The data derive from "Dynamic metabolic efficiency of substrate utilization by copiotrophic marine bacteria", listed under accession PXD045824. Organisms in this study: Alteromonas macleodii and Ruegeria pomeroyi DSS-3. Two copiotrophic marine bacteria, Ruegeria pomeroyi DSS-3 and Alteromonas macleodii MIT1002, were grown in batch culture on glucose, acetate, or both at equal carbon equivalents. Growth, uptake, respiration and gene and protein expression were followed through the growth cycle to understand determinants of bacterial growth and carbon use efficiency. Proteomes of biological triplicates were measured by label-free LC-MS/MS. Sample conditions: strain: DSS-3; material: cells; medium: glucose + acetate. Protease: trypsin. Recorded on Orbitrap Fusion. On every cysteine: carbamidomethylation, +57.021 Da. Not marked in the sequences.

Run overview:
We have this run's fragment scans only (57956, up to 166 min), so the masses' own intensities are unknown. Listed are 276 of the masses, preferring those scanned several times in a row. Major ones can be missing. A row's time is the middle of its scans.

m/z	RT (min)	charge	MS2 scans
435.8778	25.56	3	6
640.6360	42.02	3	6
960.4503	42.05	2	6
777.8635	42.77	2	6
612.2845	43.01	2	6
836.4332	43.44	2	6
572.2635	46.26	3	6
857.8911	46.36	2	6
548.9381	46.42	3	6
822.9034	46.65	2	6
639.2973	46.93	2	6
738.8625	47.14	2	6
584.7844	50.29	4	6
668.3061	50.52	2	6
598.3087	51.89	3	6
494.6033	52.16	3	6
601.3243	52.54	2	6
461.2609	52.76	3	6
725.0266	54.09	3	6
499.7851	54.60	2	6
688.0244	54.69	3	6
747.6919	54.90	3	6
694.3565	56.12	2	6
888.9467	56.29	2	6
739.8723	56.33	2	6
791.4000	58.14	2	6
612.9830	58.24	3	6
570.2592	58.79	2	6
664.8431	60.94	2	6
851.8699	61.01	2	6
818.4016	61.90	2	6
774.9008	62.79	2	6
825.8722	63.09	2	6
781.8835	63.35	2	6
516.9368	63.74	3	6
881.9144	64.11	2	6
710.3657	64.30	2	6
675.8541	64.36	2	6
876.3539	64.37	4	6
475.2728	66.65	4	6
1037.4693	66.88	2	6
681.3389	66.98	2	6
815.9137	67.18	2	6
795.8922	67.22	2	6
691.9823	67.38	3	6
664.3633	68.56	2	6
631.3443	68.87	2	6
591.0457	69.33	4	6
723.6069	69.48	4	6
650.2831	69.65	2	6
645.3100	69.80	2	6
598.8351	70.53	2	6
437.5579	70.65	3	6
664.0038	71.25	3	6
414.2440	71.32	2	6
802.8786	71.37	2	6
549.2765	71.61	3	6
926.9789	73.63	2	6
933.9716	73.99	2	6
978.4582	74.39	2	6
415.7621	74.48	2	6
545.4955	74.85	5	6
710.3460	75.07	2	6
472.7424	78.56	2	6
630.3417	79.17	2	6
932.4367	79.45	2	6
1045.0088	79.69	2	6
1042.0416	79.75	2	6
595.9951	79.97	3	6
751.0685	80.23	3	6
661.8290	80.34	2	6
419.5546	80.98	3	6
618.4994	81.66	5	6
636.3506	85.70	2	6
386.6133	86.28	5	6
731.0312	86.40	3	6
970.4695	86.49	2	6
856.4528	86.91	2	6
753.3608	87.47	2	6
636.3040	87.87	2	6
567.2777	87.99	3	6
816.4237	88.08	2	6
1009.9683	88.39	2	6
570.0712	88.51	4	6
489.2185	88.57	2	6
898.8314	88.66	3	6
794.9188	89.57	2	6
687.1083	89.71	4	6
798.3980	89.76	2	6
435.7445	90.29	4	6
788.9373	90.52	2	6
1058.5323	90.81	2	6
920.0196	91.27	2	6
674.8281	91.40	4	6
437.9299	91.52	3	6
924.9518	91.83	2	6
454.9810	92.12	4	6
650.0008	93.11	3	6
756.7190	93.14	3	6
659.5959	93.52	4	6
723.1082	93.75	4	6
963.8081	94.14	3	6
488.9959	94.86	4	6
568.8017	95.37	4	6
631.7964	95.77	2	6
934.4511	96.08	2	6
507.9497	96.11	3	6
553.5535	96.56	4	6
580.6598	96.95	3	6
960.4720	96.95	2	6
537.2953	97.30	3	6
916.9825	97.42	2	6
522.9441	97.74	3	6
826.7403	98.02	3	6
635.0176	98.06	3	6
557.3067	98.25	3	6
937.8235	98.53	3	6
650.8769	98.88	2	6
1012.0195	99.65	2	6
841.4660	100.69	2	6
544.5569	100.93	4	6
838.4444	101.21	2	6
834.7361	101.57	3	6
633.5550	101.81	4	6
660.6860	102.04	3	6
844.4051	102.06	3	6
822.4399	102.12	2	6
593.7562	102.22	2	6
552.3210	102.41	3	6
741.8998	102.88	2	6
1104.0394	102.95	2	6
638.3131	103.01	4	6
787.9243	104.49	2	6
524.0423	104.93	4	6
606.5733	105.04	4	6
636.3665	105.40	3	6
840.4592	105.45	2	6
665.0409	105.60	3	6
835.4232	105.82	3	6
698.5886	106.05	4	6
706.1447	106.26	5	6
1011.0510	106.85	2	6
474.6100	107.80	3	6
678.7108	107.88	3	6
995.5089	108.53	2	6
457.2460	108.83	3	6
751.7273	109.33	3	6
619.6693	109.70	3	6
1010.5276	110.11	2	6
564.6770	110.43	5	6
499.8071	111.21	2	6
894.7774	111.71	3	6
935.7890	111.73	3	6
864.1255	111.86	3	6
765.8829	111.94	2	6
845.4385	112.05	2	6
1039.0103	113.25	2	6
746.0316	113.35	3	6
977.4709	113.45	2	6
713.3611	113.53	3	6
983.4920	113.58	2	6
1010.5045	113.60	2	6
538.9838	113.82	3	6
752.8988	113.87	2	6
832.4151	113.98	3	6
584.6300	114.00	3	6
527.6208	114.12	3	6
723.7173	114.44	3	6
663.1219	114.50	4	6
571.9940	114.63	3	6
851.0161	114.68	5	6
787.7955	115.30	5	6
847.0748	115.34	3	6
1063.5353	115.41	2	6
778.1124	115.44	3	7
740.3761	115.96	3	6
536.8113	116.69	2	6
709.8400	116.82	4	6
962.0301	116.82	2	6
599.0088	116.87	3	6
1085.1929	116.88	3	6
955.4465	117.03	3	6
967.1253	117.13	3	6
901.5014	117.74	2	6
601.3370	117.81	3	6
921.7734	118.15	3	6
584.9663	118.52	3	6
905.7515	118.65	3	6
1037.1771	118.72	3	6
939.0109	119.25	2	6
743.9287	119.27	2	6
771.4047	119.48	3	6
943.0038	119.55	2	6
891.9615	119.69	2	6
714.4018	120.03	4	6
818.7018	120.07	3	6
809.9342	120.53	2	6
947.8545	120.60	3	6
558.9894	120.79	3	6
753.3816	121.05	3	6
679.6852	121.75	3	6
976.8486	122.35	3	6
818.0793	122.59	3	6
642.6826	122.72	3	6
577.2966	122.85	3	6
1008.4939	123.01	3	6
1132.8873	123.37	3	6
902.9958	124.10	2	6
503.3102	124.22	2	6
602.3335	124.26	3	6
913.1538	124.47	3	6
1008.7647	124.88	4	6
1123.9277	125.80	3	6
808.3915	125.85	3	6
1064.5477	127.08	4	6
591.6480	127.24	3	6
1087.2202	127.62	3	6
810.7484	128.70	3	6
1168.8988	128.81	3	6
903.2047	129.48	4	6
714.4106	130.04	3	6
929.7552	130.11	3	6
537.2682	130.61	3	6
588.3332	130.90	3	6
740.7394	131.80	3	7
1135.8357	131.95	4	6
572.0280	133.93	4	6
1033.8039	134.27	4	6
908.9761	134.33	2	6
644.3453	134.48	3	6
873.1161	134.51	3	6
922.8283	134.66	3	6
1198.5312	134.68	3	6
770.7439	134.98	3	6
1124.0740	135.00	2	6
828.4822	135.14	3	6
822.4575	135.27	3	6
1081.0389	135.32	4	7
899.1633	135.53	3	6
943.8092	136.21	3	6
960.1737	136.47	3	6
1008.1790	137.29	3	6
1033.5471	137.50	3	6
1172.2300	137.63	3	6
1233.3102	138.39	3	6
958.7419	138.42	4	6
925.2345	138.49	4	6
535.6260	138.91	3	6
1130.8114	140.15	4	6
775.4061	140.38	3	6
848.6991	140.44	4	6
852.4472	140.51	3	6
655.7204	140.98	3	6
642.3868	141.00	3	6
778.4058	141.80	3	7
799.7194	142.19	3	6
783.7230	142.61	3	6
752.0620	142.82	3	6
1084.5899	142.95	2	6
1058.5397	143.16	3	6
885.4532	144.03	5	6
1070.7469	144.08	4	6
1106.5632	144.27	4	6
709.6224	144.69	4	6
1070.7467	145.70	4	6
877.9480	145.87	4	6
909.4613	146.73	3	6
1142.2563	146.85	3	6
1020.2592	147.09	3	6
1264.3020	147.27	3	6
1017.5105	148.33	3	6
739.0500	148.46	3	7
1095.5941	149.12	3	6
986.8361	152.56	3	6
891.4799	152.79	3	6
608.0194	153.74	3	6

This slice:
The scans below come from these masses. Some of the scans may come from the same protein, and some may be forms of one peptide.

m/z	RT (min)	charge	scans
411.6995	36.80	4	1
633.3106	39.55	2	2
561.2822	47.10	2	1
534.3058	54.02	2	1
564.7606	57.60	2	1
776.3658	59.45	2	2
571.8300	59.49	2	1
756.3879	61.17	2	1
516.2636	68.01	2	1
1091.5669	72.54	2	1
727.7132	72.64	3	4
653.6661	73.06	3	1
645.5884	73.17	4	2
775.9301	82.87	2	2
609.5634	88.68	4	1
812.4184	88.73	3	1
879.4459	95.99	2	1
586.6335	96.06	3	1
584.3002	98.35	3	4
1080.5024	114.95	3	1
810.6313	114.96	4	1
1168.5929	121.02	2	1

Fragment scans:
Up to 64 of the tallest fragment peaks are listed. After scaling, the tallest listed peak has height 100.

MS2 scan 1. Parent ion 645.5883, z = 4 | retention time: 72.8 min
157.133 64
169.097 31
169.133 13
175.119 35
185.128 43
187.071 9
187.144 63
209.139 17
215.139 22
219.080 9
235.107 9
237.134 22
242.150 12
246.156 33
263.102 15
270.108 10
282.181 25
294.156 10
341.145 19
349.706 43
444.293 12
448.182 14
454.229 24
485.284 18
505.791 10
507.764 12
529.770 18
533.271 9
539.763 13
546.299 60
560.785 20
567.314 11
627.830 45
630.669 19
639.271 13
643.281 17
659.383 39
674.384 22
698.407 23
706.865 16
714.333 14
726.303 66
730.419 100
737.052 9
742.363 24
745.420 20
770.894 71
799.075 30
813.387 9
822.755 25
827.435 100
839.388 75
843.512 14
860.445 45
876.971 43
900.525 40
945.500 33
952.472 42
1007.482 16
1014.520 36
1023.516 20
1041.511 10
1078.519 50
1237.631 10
Assignment: LAGEYGVHVLGASAPVSTGDGRPVNR
Match probability: 99%
Source protein: Hydrolase, carbon-nitrogen family (SPOA0076, Q5LLF1)
Interpreted peaks:
157.133 a2
175.119 y1
185.128 b2
242.150 b3
294.156 internal GVH
349.706 y6++
485.284 y4
529.770 y10++
627.830 b13++
630.669 y19+++
698.407 y6
706.865 y14++
737.052 y22+++
770.894 y16++
799.075 y24+++
822.755 y25+++
827.435 y17++
860.445 precursor+++
876.971 y18++
945.500 y19++
1041.511 y10-NH3
1237.631 y12-NH3

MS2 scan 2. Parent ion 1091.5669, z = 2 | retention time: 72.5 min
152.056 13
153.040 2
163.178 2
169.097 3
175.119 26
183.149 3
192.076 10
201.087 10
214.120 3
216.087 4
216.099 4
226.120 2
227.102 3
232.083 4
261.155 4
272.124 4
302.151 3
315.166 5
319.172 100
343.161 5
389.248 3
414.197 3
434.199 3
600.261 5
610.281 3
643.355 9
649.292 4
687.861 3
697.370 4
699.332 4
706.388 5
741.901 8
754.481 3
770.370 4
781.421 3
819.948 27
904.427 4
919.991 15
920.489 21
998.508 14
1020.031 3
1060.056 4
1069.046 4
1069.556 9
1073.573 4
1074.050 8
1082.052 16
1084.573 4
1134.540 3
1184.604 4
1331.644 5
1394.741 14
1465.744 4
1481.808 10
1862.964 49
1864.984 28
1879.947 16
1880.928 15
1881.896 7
Assignment: AAAEAEGVAPISVPIRGGTDGSR selected as M+1
Match probability: 99%
Source protein: Peptidase T (pepT, Q5LLU1)
Interpreted peaks:
169.097 internal AP
175.119 y1
201.087 internal AE
214.120 b3
216.099 internal GGT
272.124 internal AAE
302.151 y3-NH3
315.166 a4
319.172 y3
343.161 b4
414.197 b5
434.199 y4
600.261 b7
649.292 y7
699.332 b8
706.388 y14++
741.901 y15++
770.370 b9
819.948 y17++
919.991 y19++
920.489 y19++ iso1
998.508 y10-NH3
1020.031 y21++
1082.052 precursor-H2O++
1184.604 y12-NH3
1394.741 y14-NH3
1862.964 b20

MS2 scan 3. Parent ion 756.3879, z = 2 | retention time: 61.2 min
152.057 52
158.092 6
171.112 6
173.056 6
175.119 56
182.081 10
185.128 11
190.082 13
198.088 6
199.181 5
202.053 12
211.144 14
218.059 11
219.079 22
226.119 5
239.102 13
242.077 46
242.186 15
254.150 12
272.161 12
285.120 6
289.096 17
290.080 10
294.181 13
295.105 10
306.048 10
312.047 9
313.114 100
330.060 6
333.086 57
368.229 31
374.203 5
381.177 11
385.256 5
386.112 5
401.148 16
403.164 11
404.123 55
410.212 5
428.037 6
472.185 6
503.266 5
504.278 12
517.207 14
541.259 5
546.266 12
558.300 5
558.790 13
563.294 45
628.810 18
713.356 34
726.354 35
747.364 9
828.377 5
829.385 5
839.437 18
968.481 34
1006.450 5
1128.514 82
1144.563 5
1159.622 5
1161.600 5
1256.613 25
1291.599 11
Assignment: AAIKCEIYPQYR
Match probability: 99%
Source protein: Peptidase T (pepT, Q5LLU1)
Interpreted peaks:
158.092 y1-NH3
175.119 y1
403.164 internal CEI
546.266 y4-NH3
563.294 y4
628.810 y9++
726.354 y5
839.437 y6
968.481 y7
1128.514 y8
1256.613 y9

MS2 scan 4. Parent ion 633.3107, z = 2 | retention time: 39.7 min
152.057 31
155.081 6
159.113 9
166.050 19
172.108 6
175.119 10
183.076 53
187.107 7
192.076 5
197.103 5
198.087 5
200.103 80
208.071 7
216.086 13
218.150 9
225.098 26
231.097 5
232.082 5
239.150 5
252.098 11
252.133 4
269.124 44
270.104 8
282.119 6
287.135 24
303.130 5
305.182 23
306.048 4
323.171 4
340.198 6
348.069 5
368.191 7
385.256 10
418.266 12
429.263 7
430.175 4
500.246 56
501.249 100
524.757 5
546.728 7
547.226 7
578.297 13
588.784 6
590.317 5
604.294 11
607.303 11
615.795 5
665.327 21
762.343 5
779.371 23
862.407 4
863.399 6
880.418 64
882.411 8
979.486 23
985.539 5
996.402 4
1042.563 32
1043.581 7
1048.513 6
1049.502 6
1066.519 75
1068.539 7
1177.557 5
Assignment: AQSVTNSCLSAK
Match probability: 99%
Source protein: Hydrolase, carbon-nitrogen family (SPOA0076, Q5LLF1)
Interpreted peaks:
159.113 internal SV-CO
172.108 a2
183.076 b2-NH3
187.107 internal SV
200.103 b2
218.150 y2
269.124 b3-H2O
287.135 b3
303.130 internal TNS
305.182 y3
368.191 b4-H2O
418.266 y4
524.757 y10-H2O++
578.297 y5
588.784 y11-H2O++
665.327 y6
762.343 y7-NH3
779.371 y7
862.407 y8-H2O
863.399 y8-NH3
880.418 y8
979.486 y9
1048.513 y10-H2O
1049.502 y10-NH3
1066.519 y10
1177.557 y11-NH3
Likely interfering peptide: SHGSTQNGIPLR, 2+, precursor 633.83. Ions: y1 175.119, b2 225.098, b3 282.119, y3 385.256, b9 882.411, y9 985.539, y10 1042.563

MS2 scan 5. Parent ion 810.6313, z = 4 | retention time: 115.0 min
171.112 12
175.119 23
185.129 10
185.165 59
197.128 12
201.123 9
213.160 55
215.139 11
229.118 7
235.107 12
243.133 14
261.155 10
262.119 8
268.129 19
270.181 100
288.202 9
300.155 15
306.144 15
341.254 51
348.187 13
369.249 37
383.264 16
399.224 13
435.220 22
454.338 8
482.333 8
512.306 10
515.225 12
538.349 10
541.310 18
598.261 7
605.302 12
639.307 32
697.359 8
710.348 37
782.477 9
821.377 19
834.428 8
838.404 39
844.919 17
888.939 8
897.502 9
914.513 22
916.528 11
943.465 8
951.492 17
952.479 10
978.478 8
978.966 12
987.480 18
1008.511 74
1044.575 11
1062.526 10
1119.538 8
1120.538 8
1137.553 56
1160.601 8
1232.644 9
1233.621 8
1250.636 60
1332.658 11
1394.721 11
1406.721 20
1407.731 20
Assignment: YAAIDSQSDESVPTSPSTACQFDMLHLLR
Match probability: 90%
Source protein: Peptidase T (pepT, Q5LLU1)
Interpreted peaks:
175.119 y1
235.107 b2
288.202 y2
306.144 b3
538.349 y4
782.477 y6
844.919 y14++
897.502 y7
978.478 y17-H2O++
978.966 y17-NH3++
987.480 y17++
1044.575 y8
1332.658 y10
Likely interfering peptide: VLGVLEGIQAGFSSGGK, 2+, precursor 809.95. Ions: b2 213.160, y3 261.155, b3 270.181, y4 348.187, b4 369.249, y5 435.220, b5 482.333, y7 639.307, y8 710.348, y9 838.404, y10 951.492, y11 1008.511, y12 1137.553, y13 1250.636

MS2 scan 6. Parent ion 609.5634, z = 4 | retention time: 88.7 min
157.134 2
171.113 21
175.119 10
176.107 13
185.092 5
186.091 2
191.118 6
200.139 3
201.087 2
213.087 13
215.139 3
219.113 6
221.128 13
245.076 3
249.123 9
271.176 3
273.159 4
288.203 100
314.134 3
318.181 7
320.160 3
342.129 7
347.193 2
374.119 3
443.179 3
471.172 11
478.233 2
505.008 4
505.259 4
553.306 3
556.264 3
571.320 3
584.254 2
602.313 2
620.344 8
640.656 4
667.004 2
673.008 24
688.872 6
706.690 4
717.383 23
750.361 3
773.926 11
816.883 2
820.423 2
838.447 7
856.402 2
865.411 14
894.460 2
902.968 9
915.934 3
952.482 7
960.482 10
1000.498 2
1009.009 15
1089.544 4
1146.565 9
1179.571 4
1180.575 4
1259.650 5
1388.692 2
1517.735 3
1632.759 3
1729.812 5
Assignment: VAFTPDEEIGHGVNERLPADLR
Match probability: 99%
Source protein: Peptidase T (pepT, Q5LLU1)
Interpreted peaks:
171.113 b2
175.119 y1
185.092 internal PD-CO
191.118 internal AF-CO
213.087 internal PD
219.113 internal AF
221.128 internal FT-CO
245.076 internal DE
249.123 internal FT
271.176 y2-NH3
288.203 y2
314.134 internal TPD
318.181 b3
320.160 internal AFT
342.129 internal PDE
374.119 internal DEE
443.179 internal TPDE
471.172 internal PDEE
553.306 y5-H2O
571.320 y5
584.254 internal PDEEI
602.313 y16+++
620.344 y11++
640.656 y17+++
673.008 y18+++
688.872 y12++
706.690 y19+++
717.383 y13++
773.926 y14++
838.447 y15++
894.460 y16-NH3++
902.968 y16++
960.482 y17++
1000.498 y18-NH3++
1009.009 y18++
Likely interfering peptide: KGFIAKPDFTQIMAEK, 3+, precursor 608.66. Ions: y3 347.193, y4 478.233, y7 820.423, y10 1179.571

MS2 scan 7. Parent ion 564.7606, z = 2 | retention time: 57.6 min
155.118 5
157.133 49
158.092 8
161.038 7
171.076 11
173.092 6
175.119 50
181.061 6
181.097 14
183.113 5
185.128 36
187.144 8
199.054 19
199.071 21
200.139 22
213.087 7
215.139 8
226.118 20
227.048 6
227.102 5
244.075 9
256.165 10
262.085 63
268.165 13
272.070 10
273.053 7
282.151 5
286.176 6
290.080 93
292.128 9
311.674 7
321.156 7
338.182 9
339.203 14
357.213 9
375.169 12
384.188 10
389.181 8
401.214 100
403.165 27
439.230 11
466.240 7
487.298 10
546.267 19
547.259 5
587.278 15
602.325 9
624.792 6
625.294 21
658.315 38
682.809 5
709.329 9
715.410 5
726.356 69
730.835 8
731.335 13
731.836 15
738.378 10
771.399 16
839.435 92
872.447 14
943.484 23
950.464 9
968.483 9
Relative to scan 3, this peptide measures about 383.25 Da lighter. Recurring here: that scan's y1, y5, y6 and y7.
Assignment: CEIYPQYR
Match probability: 99%
Source protein: Peptidase T (pepT, Q5LLU1)
Interpreted peaks:
158.092 y1-NH3
175.119 y1
226.118 internal PQ
262.085 a2
272.070 b2-H2O
282.151 y4++
290.080 b2
292.128 internal QY
321.156 y2-NH3
338.182 y2
375.169 a3
389.181 internal YPQ
403.165 b3
466.240 y3
546.267 y4-NH3
709.329 y5-NH3
726.356 y5
839.435 y6
950.464 y7-H2O
968.483 y7

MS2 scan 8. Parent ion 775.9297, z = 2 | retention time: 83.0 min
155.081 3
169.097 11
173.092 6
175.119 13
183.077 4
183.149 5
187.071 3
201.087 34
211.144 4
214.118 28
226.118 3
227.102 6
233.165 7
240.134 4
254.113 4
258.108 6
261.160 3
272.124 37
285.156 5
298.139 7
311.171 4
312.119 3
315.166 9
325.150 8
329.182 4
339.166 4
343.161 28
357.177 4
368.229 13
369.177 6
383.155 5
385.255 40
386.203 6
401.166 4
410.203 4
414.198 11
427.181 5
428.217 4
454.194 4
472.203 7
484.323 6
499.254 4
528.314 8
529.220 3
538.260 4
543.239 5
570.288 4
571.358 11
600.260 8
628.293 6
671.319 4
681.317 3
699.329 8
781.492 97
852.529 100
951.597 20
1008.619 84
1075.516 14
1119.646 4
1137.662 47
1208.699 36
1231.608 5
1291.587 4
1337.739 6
Assignment: AAAEAEGVAPISVPIR
Match probability: 99%
Source protein: Peptidase T (pepT, Q5LLU1)
Interpreted peaks:
169.097 internal AP
173.092 internal AE-CO
175.119 y1
183.077 internal AE-H2O
183.149 internal PI-CO
187.071 internal EG
201.087 internal AE
211.144 internal PI
214.118 b3
254.113 internal AAE-H2O
258.108 internal AEG
272.124 internal AAE
315.166 a4
325.150 b4-H2O
343.161 b4
357.177 internal AEGV
368.229 y3-NH3
385.255 y3
386.203 a5
401.166 internal AEAE
414.198 b5
484.323 y4
543.239 b6
571.358 y5
600.260 b7
681.317 b8-H2O
699.329 b8
781.492 y7
852.529 y8
951.597 y9
1008.619 y10
1119.646 y11-H2O
1137.662 y11
1208.699 y12
1337.739 y13

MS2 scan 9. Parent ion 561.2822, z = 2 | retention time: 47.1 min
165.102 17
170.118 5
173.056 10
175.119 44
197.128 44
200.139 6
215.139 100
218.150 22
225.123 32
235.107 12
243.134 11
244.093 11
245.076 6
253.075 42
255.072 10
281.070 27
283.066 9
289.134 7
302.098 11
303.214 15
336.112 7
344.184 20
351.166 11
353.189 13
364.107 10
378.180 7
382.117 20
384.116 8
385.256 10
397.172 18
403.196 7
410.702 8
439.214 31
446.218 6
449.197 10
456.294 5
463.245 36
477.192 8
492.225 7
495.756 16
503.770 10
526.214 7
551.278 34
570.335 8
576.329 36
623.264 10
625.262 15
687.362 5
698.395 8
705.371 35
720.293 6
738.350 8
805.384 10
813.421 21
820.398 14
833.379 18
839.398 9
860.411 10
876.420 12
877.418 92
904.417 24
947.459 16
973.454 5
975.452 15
Assignment: DFERDGLAAK
Match probability: 90%
Source protein: Peptidase T (pepT, Q5LLU1)
Interpreted peaks:
200.139 y2-H2O
218.150 y2
235.107 a2
503.770 y9++
720.293 b6
805.384 a7
833.379 b7
876.420 a8
904.417 b8
947.459 a9
975.452 b9
Likely interfering peptide: ELGDELCKR, 2+, precursor 560.28. Ions: y1 175.119, b2 243.134, y2 303.214, y3 463.245, y4 576.329, y5 705.371, y6 820.398, y7 877.418

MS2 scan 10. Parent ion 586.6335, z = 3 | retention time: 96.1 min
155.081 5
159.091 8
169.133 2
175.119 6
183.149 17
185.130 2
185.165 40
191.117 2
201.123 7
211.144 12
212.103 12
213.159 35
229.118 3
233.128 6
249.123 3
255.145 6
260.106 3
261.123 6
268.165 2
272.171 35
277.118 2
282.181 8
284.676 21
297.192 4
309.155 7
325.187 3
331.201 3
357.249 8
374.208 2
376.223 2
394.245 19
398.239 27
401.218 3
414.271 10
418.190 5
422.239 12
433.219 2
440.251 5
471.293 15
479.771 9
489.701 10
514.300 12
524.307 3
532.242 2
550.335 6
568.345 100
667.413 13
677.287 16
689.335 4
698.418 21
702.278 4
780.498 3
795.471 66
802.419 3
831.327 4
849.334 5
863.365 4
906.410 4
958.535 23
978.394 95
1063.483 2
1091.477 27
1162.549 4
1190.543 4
Assignment: FEREDWDIVPGGPLK
Match probability: 99%
Source protein: Hydrolase, carbon-nitrogen family (SPOA0076, Q5LLF1)
Interpreted peaks:
155.081 internal PG
159.091 imm(W)
183.149 internal PL-CO
201.123 internal DI-CO
211.144 internal PL
212.103 internal PGG
229.118 internal DI
249.123 a2
268.165 internal GPL
277.118 b2
284.676 y6++
309.155 internal PGGP
325.187 internal GGPL
357.249 y3
414.271 y4
422.239 internal PGGPL
433.219 b3
471.293 y5
489.701 b7++
568.345 y6
667.413 y7
677.287 b5
780.498 y8
863.365 b6
978.394 b7
1063.483 a8
1091.477 b8
1162.549 a9
1190.543 b9
Likely interfering peptide: LVYPLALEPR, 2+, precursor 585.85. Ions: y1 175.119, b2 213.159, y2 272.171, b3 376.223, y4 514.300, y6 698.418, y7 795.471, y8 958.535

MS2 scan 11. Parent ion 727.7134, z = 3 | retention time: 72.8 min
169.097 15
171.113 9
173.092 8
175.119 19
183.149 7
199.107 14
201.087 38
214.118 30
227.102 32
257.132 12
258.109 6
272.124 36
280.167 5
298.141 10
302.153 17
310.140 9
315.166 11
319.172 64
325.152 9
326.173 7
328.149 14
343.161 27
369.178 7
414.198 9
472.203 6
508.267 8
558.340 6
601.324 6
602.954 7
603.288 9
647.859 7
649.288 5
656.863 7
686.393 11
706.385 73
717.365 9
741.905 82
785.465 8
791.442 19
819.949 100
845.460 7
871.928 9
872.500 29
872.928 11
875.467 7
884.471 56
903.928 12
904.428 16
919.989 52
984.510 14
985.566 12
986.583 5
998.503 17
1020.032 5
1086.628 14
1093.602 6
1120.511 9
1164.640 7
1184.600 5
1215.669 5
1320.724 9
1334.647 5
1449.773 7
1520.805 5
Relative to scan 8, this peptide measures about 630.27 Da heavier. Shared peaks include scan 8's b3, b4, b5 and y1.
Assignment: AAAEAEGVAPISVPIRGGTDGSR
Match probability: 99%
Source protein: Peptidase T (pepT, Q5LLU1)
Interpreted peaks:
169.097 internal AP
171.113 internal VA
173.092 internal AE-CO
175.119 y1
201.087 internal AE
214.118 b3
258.109 internal AEG
272.124 internal AAE
315.166 a4
319.172 y3
325.152 y7++
343.161 b4
414.198 b5
508.267 y10++
601.324 y12++
649.288 y7
706.385 y14++
741.905 y15++
791.442 y16++
819.949 y17++
875.467 y18-H2O++
884.471 y18++
919.989 y19++
984.510 y20++
998.503 y10-NH3
1020.032 y21++
1184.600 y12-NH3

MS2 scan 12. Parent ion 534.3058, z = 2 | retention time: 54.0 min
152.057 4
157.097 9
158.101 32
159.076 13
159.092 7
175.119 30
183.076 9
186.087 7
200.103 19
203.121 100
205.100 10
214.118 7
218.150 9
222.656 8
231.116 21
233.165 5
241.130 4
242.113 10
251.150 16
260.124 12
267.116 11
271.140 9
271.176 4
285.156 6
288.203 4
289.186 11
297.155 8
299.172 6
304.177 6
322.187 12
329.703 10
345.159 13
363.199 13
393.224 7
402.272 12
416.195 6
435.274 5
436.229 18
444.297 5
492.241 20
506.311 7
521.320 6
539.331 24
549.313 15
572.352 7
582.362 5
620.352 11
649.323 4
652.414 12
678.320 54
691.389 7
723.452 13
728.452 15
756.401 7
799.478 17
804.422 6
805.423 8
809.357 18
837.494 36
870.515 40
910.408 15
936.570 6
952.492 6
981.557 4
Assignment: MVNAIHLAAK
Match probability: 99%
Source protein: Peptidase T (pepT, Q5LLU1)
Interpreted peaks:
203.121 a2
218.150 y2
231.116 b2
271.176 y3-H2O
285.156 internal VNA
289.186 y3
299.172 internal NAI
322.187 internal AIH
345.159 b3
393.224 internal HLAA
402.272 y4
416.195 b4
435.274 internal AIHL
436.229 internal NAIH
539.331 y5
652.414 y6
723.452 y7
837.494 y8
936.570 y9
Likely interfering peptide: SATMWESTR, 2+, precursor 534.74. Ions: b2 159.076, y1 175.119, b3 260.124, y3 363.199, y4 492.241, y5 678.320, y6 809.357, y7 910.408

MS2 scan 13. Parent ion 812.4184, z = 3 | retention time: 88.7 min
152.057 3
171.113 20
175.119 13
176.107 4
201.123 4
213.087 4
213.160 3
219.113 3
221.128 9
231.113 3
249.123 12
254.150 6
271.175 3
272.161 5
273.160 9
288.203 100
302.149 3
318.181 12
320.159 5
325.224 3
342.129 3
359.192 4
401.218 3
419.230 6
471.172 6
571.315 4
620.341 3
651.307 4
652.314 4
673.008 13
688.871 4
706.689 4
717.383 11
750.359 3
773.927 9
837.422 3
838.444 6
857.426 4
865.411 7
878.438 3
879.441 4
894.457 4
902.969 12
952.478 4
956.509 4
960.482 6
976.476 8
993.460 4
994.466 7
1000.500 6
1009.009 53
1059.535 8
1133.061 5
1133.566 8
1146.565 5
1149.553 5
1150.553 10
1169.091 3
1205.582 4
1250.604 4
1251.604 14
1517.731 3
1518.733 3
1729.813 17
Same neutral mass as scan 6, in a different charge state and at about the same time. The peaks in common include scan 6's y12++, y13++, y14++, y15++, y16++, y17++, y18++ and y19+++.
Assignment: VAFTPDEEIGHGVNERLPADLR
Match probability: 99%
Source protein: Peptidase T (pepT, Q5LLU1)
Interpreted peaks:
171.113 b2
175.119 y1
213.087 internal PD
219.113 internal AF
221.128 internal FT-CO
231.113 internal FT-H2O
249.123 internal FT
271.175 y2-NH3
288.203 y2
302.149 internal AFT-H2O
318.181 b3
320.159 internal AFT
342.129 internal PDE
401.218 b4-H2O
419.230 b4
471.172 internal PDEE
571.315 y5
620.341 y11++
688.871 y12++
706.689 y19+++
717.383 y13++
773.927 y14++
838.444 y15++
894.457 y16-NH3++
902.969 y16++
960.482 y17++
1000.500 y18-NH3++
1009.009 y18++
1059.535 y19++
1133.061 y20++
1133.566 y20++ iso1
Likely interfering peptide: IGTVTGVDLNPESYR, 2+, precursor 810.91. Ions: b3 272.161, y5 651.307, y7 878.438, y8 993.460, y10 1149.553, y11 1250.604

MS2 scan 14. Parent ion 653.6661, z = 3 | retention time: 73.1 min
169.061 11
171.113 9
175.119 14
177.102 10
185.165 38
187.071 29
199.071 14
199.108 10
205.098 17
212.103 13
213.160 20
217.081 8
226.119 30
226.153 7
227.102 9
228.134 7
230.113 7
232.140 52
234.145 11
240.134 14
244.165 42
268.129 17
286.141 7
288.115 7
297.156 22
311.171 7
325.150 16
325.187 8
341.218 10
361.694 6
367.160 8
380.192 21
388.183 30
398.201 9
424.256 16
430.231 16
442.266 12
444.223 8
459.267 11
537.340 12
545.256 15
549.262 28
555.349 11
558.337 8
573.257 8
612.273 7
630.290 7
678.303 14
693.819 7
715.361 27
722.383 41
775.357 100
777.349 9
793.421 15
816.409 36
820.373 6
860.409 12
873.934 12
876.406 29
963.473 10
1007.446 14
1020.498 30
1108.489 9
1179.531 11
Assignment: IVQTLPQATMTPETTDGR
Match probability: 99%
Source protein: Peptidase T (pepT, Q5LLU1)
Interpreted peaks:
171.113 internal TP-CO
175.119 y1
185.165 a2
199.071 internal TD-H2O
199.108 internal TP
212.103 internal QT-H2O
213.160 b2
217.081 internal TD
226.119 internal PQ
227.102 internal PE
228.134 internal VQ
230.113 internal QT
232.140 y2
297.156 internal PQA
341.218 b3
388.183 y7++
398.201 internal PQAT
424.256 b4-H2O
442.266 b4
537.340 b5-H2O
549.262 y5
555.349 b5
630.290 internal PQATMT
678.303 y6
693.819 y13-H2O++
775.357 y7
876.406 y8
1007.446 y9
1108.489 y10
1179.531 y11

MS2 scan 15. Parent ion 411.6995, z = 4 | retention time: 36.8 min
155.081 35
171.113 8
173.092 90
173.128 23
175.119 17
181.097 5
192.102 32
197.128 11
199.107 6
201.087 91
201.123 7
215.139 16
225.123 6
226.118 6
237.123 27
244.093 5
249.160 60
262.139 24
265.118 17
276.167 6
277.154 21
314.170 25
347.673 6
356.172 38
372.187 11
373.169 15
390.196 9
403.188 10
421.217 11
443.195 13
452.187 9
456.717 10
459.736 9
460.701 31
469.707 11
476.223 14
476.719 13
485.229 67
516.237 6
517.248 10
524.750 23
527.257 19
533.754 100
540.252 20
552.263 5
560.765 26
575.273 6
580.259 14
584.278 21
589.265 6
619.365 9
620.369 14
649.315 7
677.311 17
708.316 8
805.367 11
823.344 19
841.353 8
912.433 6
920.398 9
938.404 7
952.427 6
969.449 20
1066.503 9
Assignment: AELYTPGGGRDHQDK
Match probability: 99%
Source protein: Hydrolase, carbon-nitrogen family (SPOA0076, Q5LLF1)
Interpreted peaks:
155.081 internal PG
171.113 internal TP-CO
173.092 a2
181.097 internal TP-H2O
199.107 internal TP
201.087 b2
237.123 internal YT-CO
244.093 internal QD
249.160 internal LY-CO
262.139 y2
265.118 internal YT
277.154 internal LY
314.170 b3
356.172 y10+++
372.187 y3-H2O
373.169 y3-NH3
390.196 y3
456.717 y8++
476.223 y9-H2O++
476.719 y9-NH3++
485.229 y9++
524.750 y10-H2O++
527.257 y4
533.754 y10++
540.252 internal PGGGRD
575.273 y11-H2O++
584.278 y11++
912.433 y8
952.427 y9-NH3
969.449 y9
1066.503 y10

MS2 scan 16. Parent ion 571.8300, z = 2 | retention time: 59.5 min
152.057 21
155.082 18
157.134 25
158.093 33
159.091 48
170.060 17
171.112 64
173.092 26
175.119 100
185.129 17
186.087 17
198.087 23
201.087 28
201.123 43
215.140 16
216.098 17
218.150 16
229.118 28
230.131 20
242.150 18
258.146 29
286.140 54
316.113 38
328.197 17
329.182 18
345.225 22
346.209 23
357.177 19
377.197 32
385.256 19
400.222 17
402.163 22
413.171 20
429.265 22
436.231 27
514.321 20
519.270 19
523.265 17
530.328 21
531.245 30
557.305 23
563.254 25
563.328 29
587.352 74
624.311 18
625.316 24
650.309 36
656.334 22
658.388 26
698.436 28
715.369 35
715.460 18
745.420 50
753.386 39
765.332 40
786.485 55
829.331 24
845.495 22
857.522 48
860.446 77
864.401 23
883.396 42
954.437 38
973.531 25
Assignment: DGLAAKGELLR
Match probability: 99%
Source protein: Peptidase T (pepT, Q5LLU1)
Interpreted peaks:
158.093 y1-NH3
175.119 y1
242.150 internal GLA
258.146 a3
286.140 b3
328.197 internal AAKG
329.182 a4
357.177 b4
429.265 y8++
514.321 y10++
530.328 y4
587.352 y5
786.485 y7
857.522 y8

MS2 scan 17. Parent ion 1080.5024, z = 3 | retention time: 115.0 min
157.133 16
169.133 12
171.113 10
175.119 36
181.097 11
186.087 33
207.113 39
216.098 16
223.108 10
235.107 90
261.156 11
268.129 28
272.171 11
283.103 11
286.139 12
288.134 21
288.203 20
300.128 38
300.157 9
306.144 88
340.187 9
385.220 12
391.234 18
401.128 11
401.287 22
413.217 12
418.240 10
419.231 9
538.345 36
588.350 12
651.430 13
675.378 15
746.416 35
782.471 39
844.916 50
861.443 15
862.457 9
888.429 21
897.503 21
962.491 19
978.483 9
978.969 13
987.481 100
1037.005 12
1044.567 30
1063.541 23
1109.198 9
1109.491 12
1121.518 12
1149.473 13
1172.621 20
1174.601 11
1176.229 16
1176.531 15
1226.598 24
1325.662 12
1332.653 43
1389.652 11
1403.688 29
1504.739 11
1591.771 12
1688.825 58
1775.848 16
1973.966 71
Same neutral mass as scan 5, at another charge and at about the same time. Recurring here: scan 5's y2, y4, y6, y7, y8, y10, y14++ and y17++.
Assignment: YAAIDSQSDESVPTSPSTACQFDMLHLLR
Match probability: 99%
Source protein: Peptidase T (pepT, Q5LLU1)
Interpreted peaks:
175.119 y1
207.113 a2
216.098 internal SQ
235.107 b2
268.129 internal PTS-H2O
286.139 internal PTS
288.134 b3-H2O
288.203 y2
300.157 internal AID
306.144 b3
391.234 a4
401.287 y3
419.231 b4
538.345 y4
651.430 y5
782.471 y6
844.916 y14++
888.429 y15++
897.503 y7
978.483 y17-H2O++
978.969 y17-NH3++
987.481 y17++
1044.567 y8
1149.473 b11-H2O
1172.621 y9
1332.653 y10
1403.688 y11
1504.739 y12
1591.771 y13
1688.825 y14
1775.848 y15
1973.966 y17

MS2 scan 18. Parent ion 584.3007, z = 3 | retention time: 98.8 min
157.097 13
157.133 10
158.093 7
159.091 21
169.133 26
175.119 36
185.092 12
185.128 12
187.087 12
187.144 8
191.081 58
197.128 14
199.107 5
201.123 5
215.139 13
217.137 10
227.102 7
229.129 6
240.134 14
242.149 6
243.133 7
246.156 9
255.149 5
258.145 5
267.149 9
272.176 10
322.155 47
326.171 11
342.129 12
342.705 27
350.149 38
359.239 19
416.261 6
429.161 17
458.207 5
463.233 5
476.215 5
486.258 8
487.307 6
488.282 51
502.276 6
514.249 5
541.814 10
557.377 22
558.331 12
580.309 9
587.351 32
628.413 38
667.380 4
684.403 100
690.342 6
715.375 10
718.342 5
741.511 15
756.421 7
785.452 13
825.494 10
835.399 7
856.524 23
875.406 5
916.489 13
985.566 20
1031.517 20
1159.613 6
Assignment: YWLEKDMTPVELAR
Match probability: 99%
Source protein: Peptidase T (pepT, Q5LLU1)
Interpreted peaks:
157.133 internal LA-CO
158.093 y1-NH3
159.091 imm(W)
169.133 internal PV-CO
175.119 y1
185.128 internal LA
197.128 internal PV
199.107 internal TP
215.139 internal LE-CO
229.129 y2-NH3
240.134 internal EK-H2O
243.133 internal LE
246.156 y2
258.145 internal EK
322.155 a2
326.171 internal PVE
342.705 y6++
350.149 b2
359.239 y3
463.233 b3
476.215 internal KDMT
486.258 internal LEKD
488.282 y4
580.309 y10++
587.351 y5
667.380 y6-NH3
684.403 y6
785.452 y7
835.399 b6
916.489 y8
1031.517 y9
1159.613 y10

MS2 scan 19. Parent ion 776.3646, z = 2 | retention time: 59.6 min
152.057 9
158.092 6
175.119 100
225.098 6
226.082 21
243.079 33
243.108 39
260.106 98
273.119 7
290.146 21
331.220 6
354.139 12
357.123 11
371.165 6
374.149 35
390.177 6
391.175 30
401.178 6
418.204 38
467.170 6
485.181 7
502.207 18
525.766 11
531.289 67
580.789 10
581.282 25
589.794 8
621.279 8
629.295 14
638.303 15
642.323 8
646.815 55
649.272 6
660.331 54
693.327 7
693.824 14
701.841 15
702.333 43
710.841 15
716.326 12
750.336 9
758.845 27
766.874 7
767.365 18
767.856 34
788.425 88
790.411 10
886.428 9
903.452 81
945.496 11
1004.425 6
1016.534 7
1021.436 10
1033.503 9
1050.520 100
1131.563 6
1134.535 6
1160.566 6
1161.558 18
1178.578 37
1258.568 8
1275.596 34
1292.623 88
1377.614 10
Assignment: MQNQFDKELQDR
Match probability: 99%
Source protein: Peptidase T (pepT, Q5LLU1)
Interpreted peaks:
158.092 y1-NH3
175.119 y1
243.079 b2-NH3
243.108 internal QN
260.106 b2
273.119 y2-NH3
290.146 y2
357.123 b3-NH3
371.165 internal QNQ
374.149 b3
390.177 internal NQF
401.178 y3-NH3
418.204 y3
485.181 b4-NH3
502.207 b4
525.766 y8++
531.289 y4
580.789 y9-H2O++
581.282 y9-NH3++
589.794 y9++
621.279 a5
638.303 y10-NH3++
642.323 y5-H2O
646.815 y10++
649.272 b5
660.331 y5
701.841 y11-H2O++
702.333 y11-NH3++
710.841 y11++
767.365 precursor-H2O++
767.856 precursor-NH3++
788.425 y6
886.428 y7-NH3
903.452 y7
1021.436 b8
1033.503 y8-NH3
1050.520 y8
1160.566 y9-H2O
1161.558 y9-NH3
1178.578 y9
1275.596 y10-NH3
1292.623 y10
1377.614 b11

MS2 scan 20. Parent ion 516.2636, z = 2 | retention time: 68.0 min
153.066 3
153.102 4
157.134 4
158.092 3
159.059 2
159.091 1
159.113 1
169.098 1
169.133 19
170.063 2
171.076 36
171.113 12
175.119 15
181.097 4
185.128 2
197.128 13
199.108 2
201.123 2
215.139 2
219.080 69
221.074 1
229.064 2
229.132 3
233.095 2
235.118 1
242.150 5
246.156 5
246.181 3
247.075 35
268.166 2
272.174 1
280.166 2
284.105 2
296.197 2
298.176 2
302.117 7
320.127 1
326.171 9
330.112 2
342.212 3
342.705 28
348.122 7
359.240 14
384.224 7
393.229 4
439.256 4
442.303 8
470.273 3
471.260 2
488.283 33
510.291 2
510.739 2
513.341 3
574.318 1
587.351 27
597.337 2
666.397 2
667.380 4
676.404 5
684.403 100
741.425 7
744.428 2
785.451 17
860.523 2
Against scan 18, this peptide measures about 719.37 Da lighter. Recurring here: that scan's y1, y2, y3, y4, y5, y6, y6++ and y7.
Assignment: DMTPVELAR
Match probability: 99%
Source protein: Peptidase T (pepT, Q5LLU1)
Interpreted peaks:
157.134 internal LA-CO
158.092 y1-NH3
169.133 internal PV-CO
175.119 y1
181.097 internal TP-H2O
185.128 internal LA
197.128 internal PV
199.108 internal TP
219.080 a2
229.064 b2-H2O
229.132 y2-NH3
233.095 internal MT
246.156 y2
247.075 b2
280.166 internal TPV-H2O
298.176 internal TPV
320.127 a3
326.171 internal PVE
330.112 b3-H2O
342.212 y3-NH3
342.705 y6++
348.122 b3
359.240 y3
384.224 y7-H2O++
393.229 y7++
439.256 internal PVEL
470.273 y4-H2O
471.260 y4-NH3
488.283 y4
510.291 internal PVELA
587.351 y5
666.397 y6-H2O
667.380 y6-NH3
684.403 y6
785.451 y7
Likely interfering peptide: VAAIYAPVVK, 2+, precursor 515.82. Ions: b2 171.113, b3 242.150, y2 246.181, y4 442.303, y5 513.341, y6 676.404, y8 860.523

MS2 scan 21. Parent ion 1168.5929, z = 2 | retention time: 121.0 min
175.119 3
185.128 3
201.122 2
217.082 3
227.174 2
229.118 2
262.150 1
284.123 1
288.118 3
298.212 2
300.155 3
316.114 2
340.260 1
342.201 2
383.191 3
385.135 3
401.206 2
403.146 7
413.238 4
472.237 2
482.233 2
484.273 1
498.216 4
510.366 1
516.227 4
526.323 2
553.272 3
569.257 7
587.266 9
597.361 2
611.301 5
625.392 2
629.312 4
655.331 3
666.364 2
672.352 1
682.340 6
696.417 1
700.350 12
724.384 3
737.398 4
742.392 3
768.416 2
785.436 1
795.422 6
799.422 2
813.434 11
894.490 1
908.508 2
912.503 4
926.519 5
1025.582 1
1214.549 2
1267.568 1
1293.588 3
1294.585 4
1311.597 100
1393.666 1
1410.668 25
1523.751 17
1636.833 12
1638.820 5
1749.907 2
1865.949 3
Assignment: ALSEADILLVPSCTEALAGYSR
Match probability: 99%
Source protein: Hydrolase, carbon-nitrogen family (SPOA0076, Q5LLF1)
Interpreted peaks:
175.119 y1
185.128 b2
201.122 internal LS
217.082 internal SE
227.174 internal IL
229.118 internal DI
262.150 y2
288.118 internal SEA
300.155 internal ADI
316.114 internal EAD
340.260 internal ILL
342.201 internal DIL
383.191 b4-H2O
401.206 b4
403.146 internal SEAD
413.238 internal ADIL
472.237 b5
482.233 y4
553.272 y5
569.257 b6-H2O
587.266 b6
672.352 a7
682.340 b7-H2O
700.350 b7
737.398 y7
785.436 a8
795.422 b8-H2O
813.434 b8
908.508 b9-H2O
926.519 b9
1025.582 b10
1214.549 y11
1293.588 y12-H2O
1294.585 y12-H2O iso1
1311.597 y12
1410.668 y13
1523.751 y14
1636.833 y15
1749.907 y16

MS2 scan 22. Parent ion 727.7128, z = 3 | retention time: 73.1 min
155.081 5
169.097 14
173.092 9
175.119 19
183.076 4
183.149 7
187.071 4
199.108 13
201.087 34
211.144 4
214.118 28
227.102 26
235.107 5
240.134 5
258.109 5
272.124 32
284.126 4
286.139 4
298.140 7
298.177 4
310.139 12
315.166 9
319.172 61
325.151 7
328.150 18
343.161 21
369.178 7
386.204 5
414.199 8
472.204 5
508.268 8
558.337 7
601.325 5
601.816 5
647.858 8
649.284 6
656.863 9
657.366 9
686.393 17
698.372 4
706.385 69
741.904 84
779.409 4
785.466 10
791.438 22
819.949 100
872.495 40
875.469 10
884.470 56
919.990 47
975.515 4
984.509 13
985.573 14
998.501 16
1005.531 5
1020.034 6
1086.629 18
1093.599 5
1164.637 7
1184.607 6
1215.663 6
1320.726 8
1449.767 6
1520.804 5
The same precursor as scan 11 and at about the same time. The peaks in common include that scan's y14++, y15++, y16++, y17++, y18++, y19++, y20++ and y21++.
Assignment: AAAEAEGVAPISVPIRGGTDGSR
Match probability: 99%
Source protein: Peptidase T (pepT, Q5LLU1)
Interpreted peaks:
169.097 internal AP
173.092 internal AE-CO
175.119 y1
183.076 internal AE-H2O
183.149 internal PI-CO
187.071 internal EG
201.087 internal AE
211.144 internal PI
214.118 b3
258.109 internal AEG
272.124 internal AAE
286.139 internal EGV
298.177 internal PIS
315.166 a4
319.172 y3
325.151 y7++
343.161 b4
386.204 a5
414.199 b5
508.268 y10++
649.284 y7
706.385 y14++
741.904 y15++
791.438 y16++
819.949 y17++
875.469 y18-H2O++
884.470 y18++
919.990 y19++
984.509 y20++
998.501 y10-NH3
1020.034 y21++
1184.607 y12-NH3

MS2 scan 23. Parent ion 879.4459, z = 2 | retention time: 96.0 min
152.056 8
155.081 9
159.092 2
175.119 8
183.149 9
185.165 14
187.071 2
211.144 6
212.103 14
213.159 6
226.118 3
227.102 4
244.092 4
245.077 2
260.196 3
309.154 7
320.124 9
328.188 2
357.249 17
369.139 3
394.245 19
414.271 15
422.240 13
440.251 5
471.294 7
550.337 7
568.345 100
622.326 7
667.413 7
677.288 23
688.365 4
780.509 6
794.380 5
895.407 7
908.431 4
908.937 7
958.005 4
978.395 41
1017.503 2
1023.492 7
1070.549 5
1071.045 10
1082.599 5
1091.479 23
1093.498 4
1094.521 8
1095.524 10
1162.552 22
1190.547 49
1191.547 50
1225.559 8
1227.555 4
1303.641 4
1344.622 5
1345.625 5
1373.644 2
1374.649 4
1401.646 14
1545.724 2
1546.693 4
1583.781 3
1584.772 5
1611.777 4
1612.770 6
The same neutral mass as scan 10, in a different charge state and at about the same time. Shared peaks include scan 10's b7, b8, b9, y3, y4, y5, y6 and y7.
Assignment: FEREDWDIVPGGPLK
Match probability: 99%
Source protein: Hydrolase, carbon-nitrogen family (SPOA0076, Q5LLF1)
Interpreted peaks:
155.081 internal PG
159.092 imm(W)
183.149 internal PL-CO
185.165 internal IV-CO
211.144 internal PL
212.103 internal PGG
213.159 internal IV
245.077 internal ED
260.196 y2
309.154 internal PGGP
328.188 internal DIV
357.249 y3
414.271 y4
422.240 internal PGGPL
471.294 y5
568.345 y6
667.413 y7
677.288 b5
978.395 b7
1091.479 b8
1162.552 a9
1190.547 b9
1191.547 b9 iso1
1344.622 b11
1345.625 b11 iso1
1373.644 a12
1401.646 b12
1583.781 a14
1584.772 a14 iso1
1611.777 b14
1612.770 b14 iso1

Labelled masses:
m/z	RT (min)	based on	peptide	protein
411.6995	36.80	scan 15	AELYTPGGGRDHQDK	Hydrolase, carbon-nitrogen family (Q5LLF1)
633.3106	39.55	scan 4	AQSVTNSCLSAK	Hydrolase, carbon-nitrogen family (Q5LLF1)
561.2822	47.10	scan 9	DFERDGLAAK	pepT
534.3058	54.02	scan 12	MVNAIHLAAK	pepT
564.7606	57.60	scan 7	CEIYPQYR	pepT
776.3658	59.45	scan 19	MQNQFDKELQDR	pepT
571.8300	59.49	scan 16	DGLAAKGELLR	pepT
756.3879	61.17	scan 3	AAIKCEIYPQYR	pepT
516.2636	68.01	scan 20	DMTPVELAR	pepT
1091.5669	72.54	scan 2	AAAEAEGVAPISVPIRGGTDGSR selected as M+1	pepT
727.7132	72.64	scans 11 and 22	AAAEAEGVAPISVPIRGGTDGSR	pepT
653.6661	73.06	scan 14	IVQTLPQATMTPETTDGR	pepT
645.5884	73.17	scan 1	LAGEYGVHVLGASAPVSTGDGRPVNR	Hydrolase, carbon-nitrogen family (Q5LLF1)
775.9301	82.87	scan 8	AAAEAEGVAPISVPIR	pepT
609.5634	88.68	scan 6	VAFTPDEEIGHGVNERLPADLR	pepT
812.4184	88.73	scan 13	VAFTPDEEIGHGVNERLPADLR	pepT
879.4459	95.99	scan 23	FEREDWDIVPGGPLK	Hydrolase, carbon-nitrogen family (Q5LLF1)
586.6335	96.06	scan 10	FEREDWDIVPGGPLK	Hydrolase, carbon-nitrogen family (Q5LLF1)
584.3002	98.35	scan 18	YWLEKDMTPVELAR	pepT
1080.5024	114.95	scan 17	YAAIDSQSDESVPTSPSTACQFDMLHLLR	pepT
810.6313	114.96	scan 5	YAAIDSQSDESVPTSPSTACQFDMLHLLR	pepT
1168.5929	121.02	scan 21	ALSEADILLVPSCTEALAGYSR	Hydrolase, carbon-nitrogen family (Q5LLF1)

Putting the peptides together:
- Scans 1, 4, 10, 15, 21 and 23: 5 peptides of Hydrolase, carbon-nitrogen family (SPOA0076, Q5LLF1). These scans cover residues 81-121, 127-141, 166-187 and 283-294 of its 298 residues.
- Scans 2, 3, 5, 6, 7, 8, 9, 11, 12, 13, 14, 16, 17, 18, 19, 20 and 22: 13 peptides of Peptidase T (pepT, Q5LLU1). These scans cover residues 1-12, 16-44, 172-193, 236-263, 287-301, 314-325 and 329-365 of its 412 residues.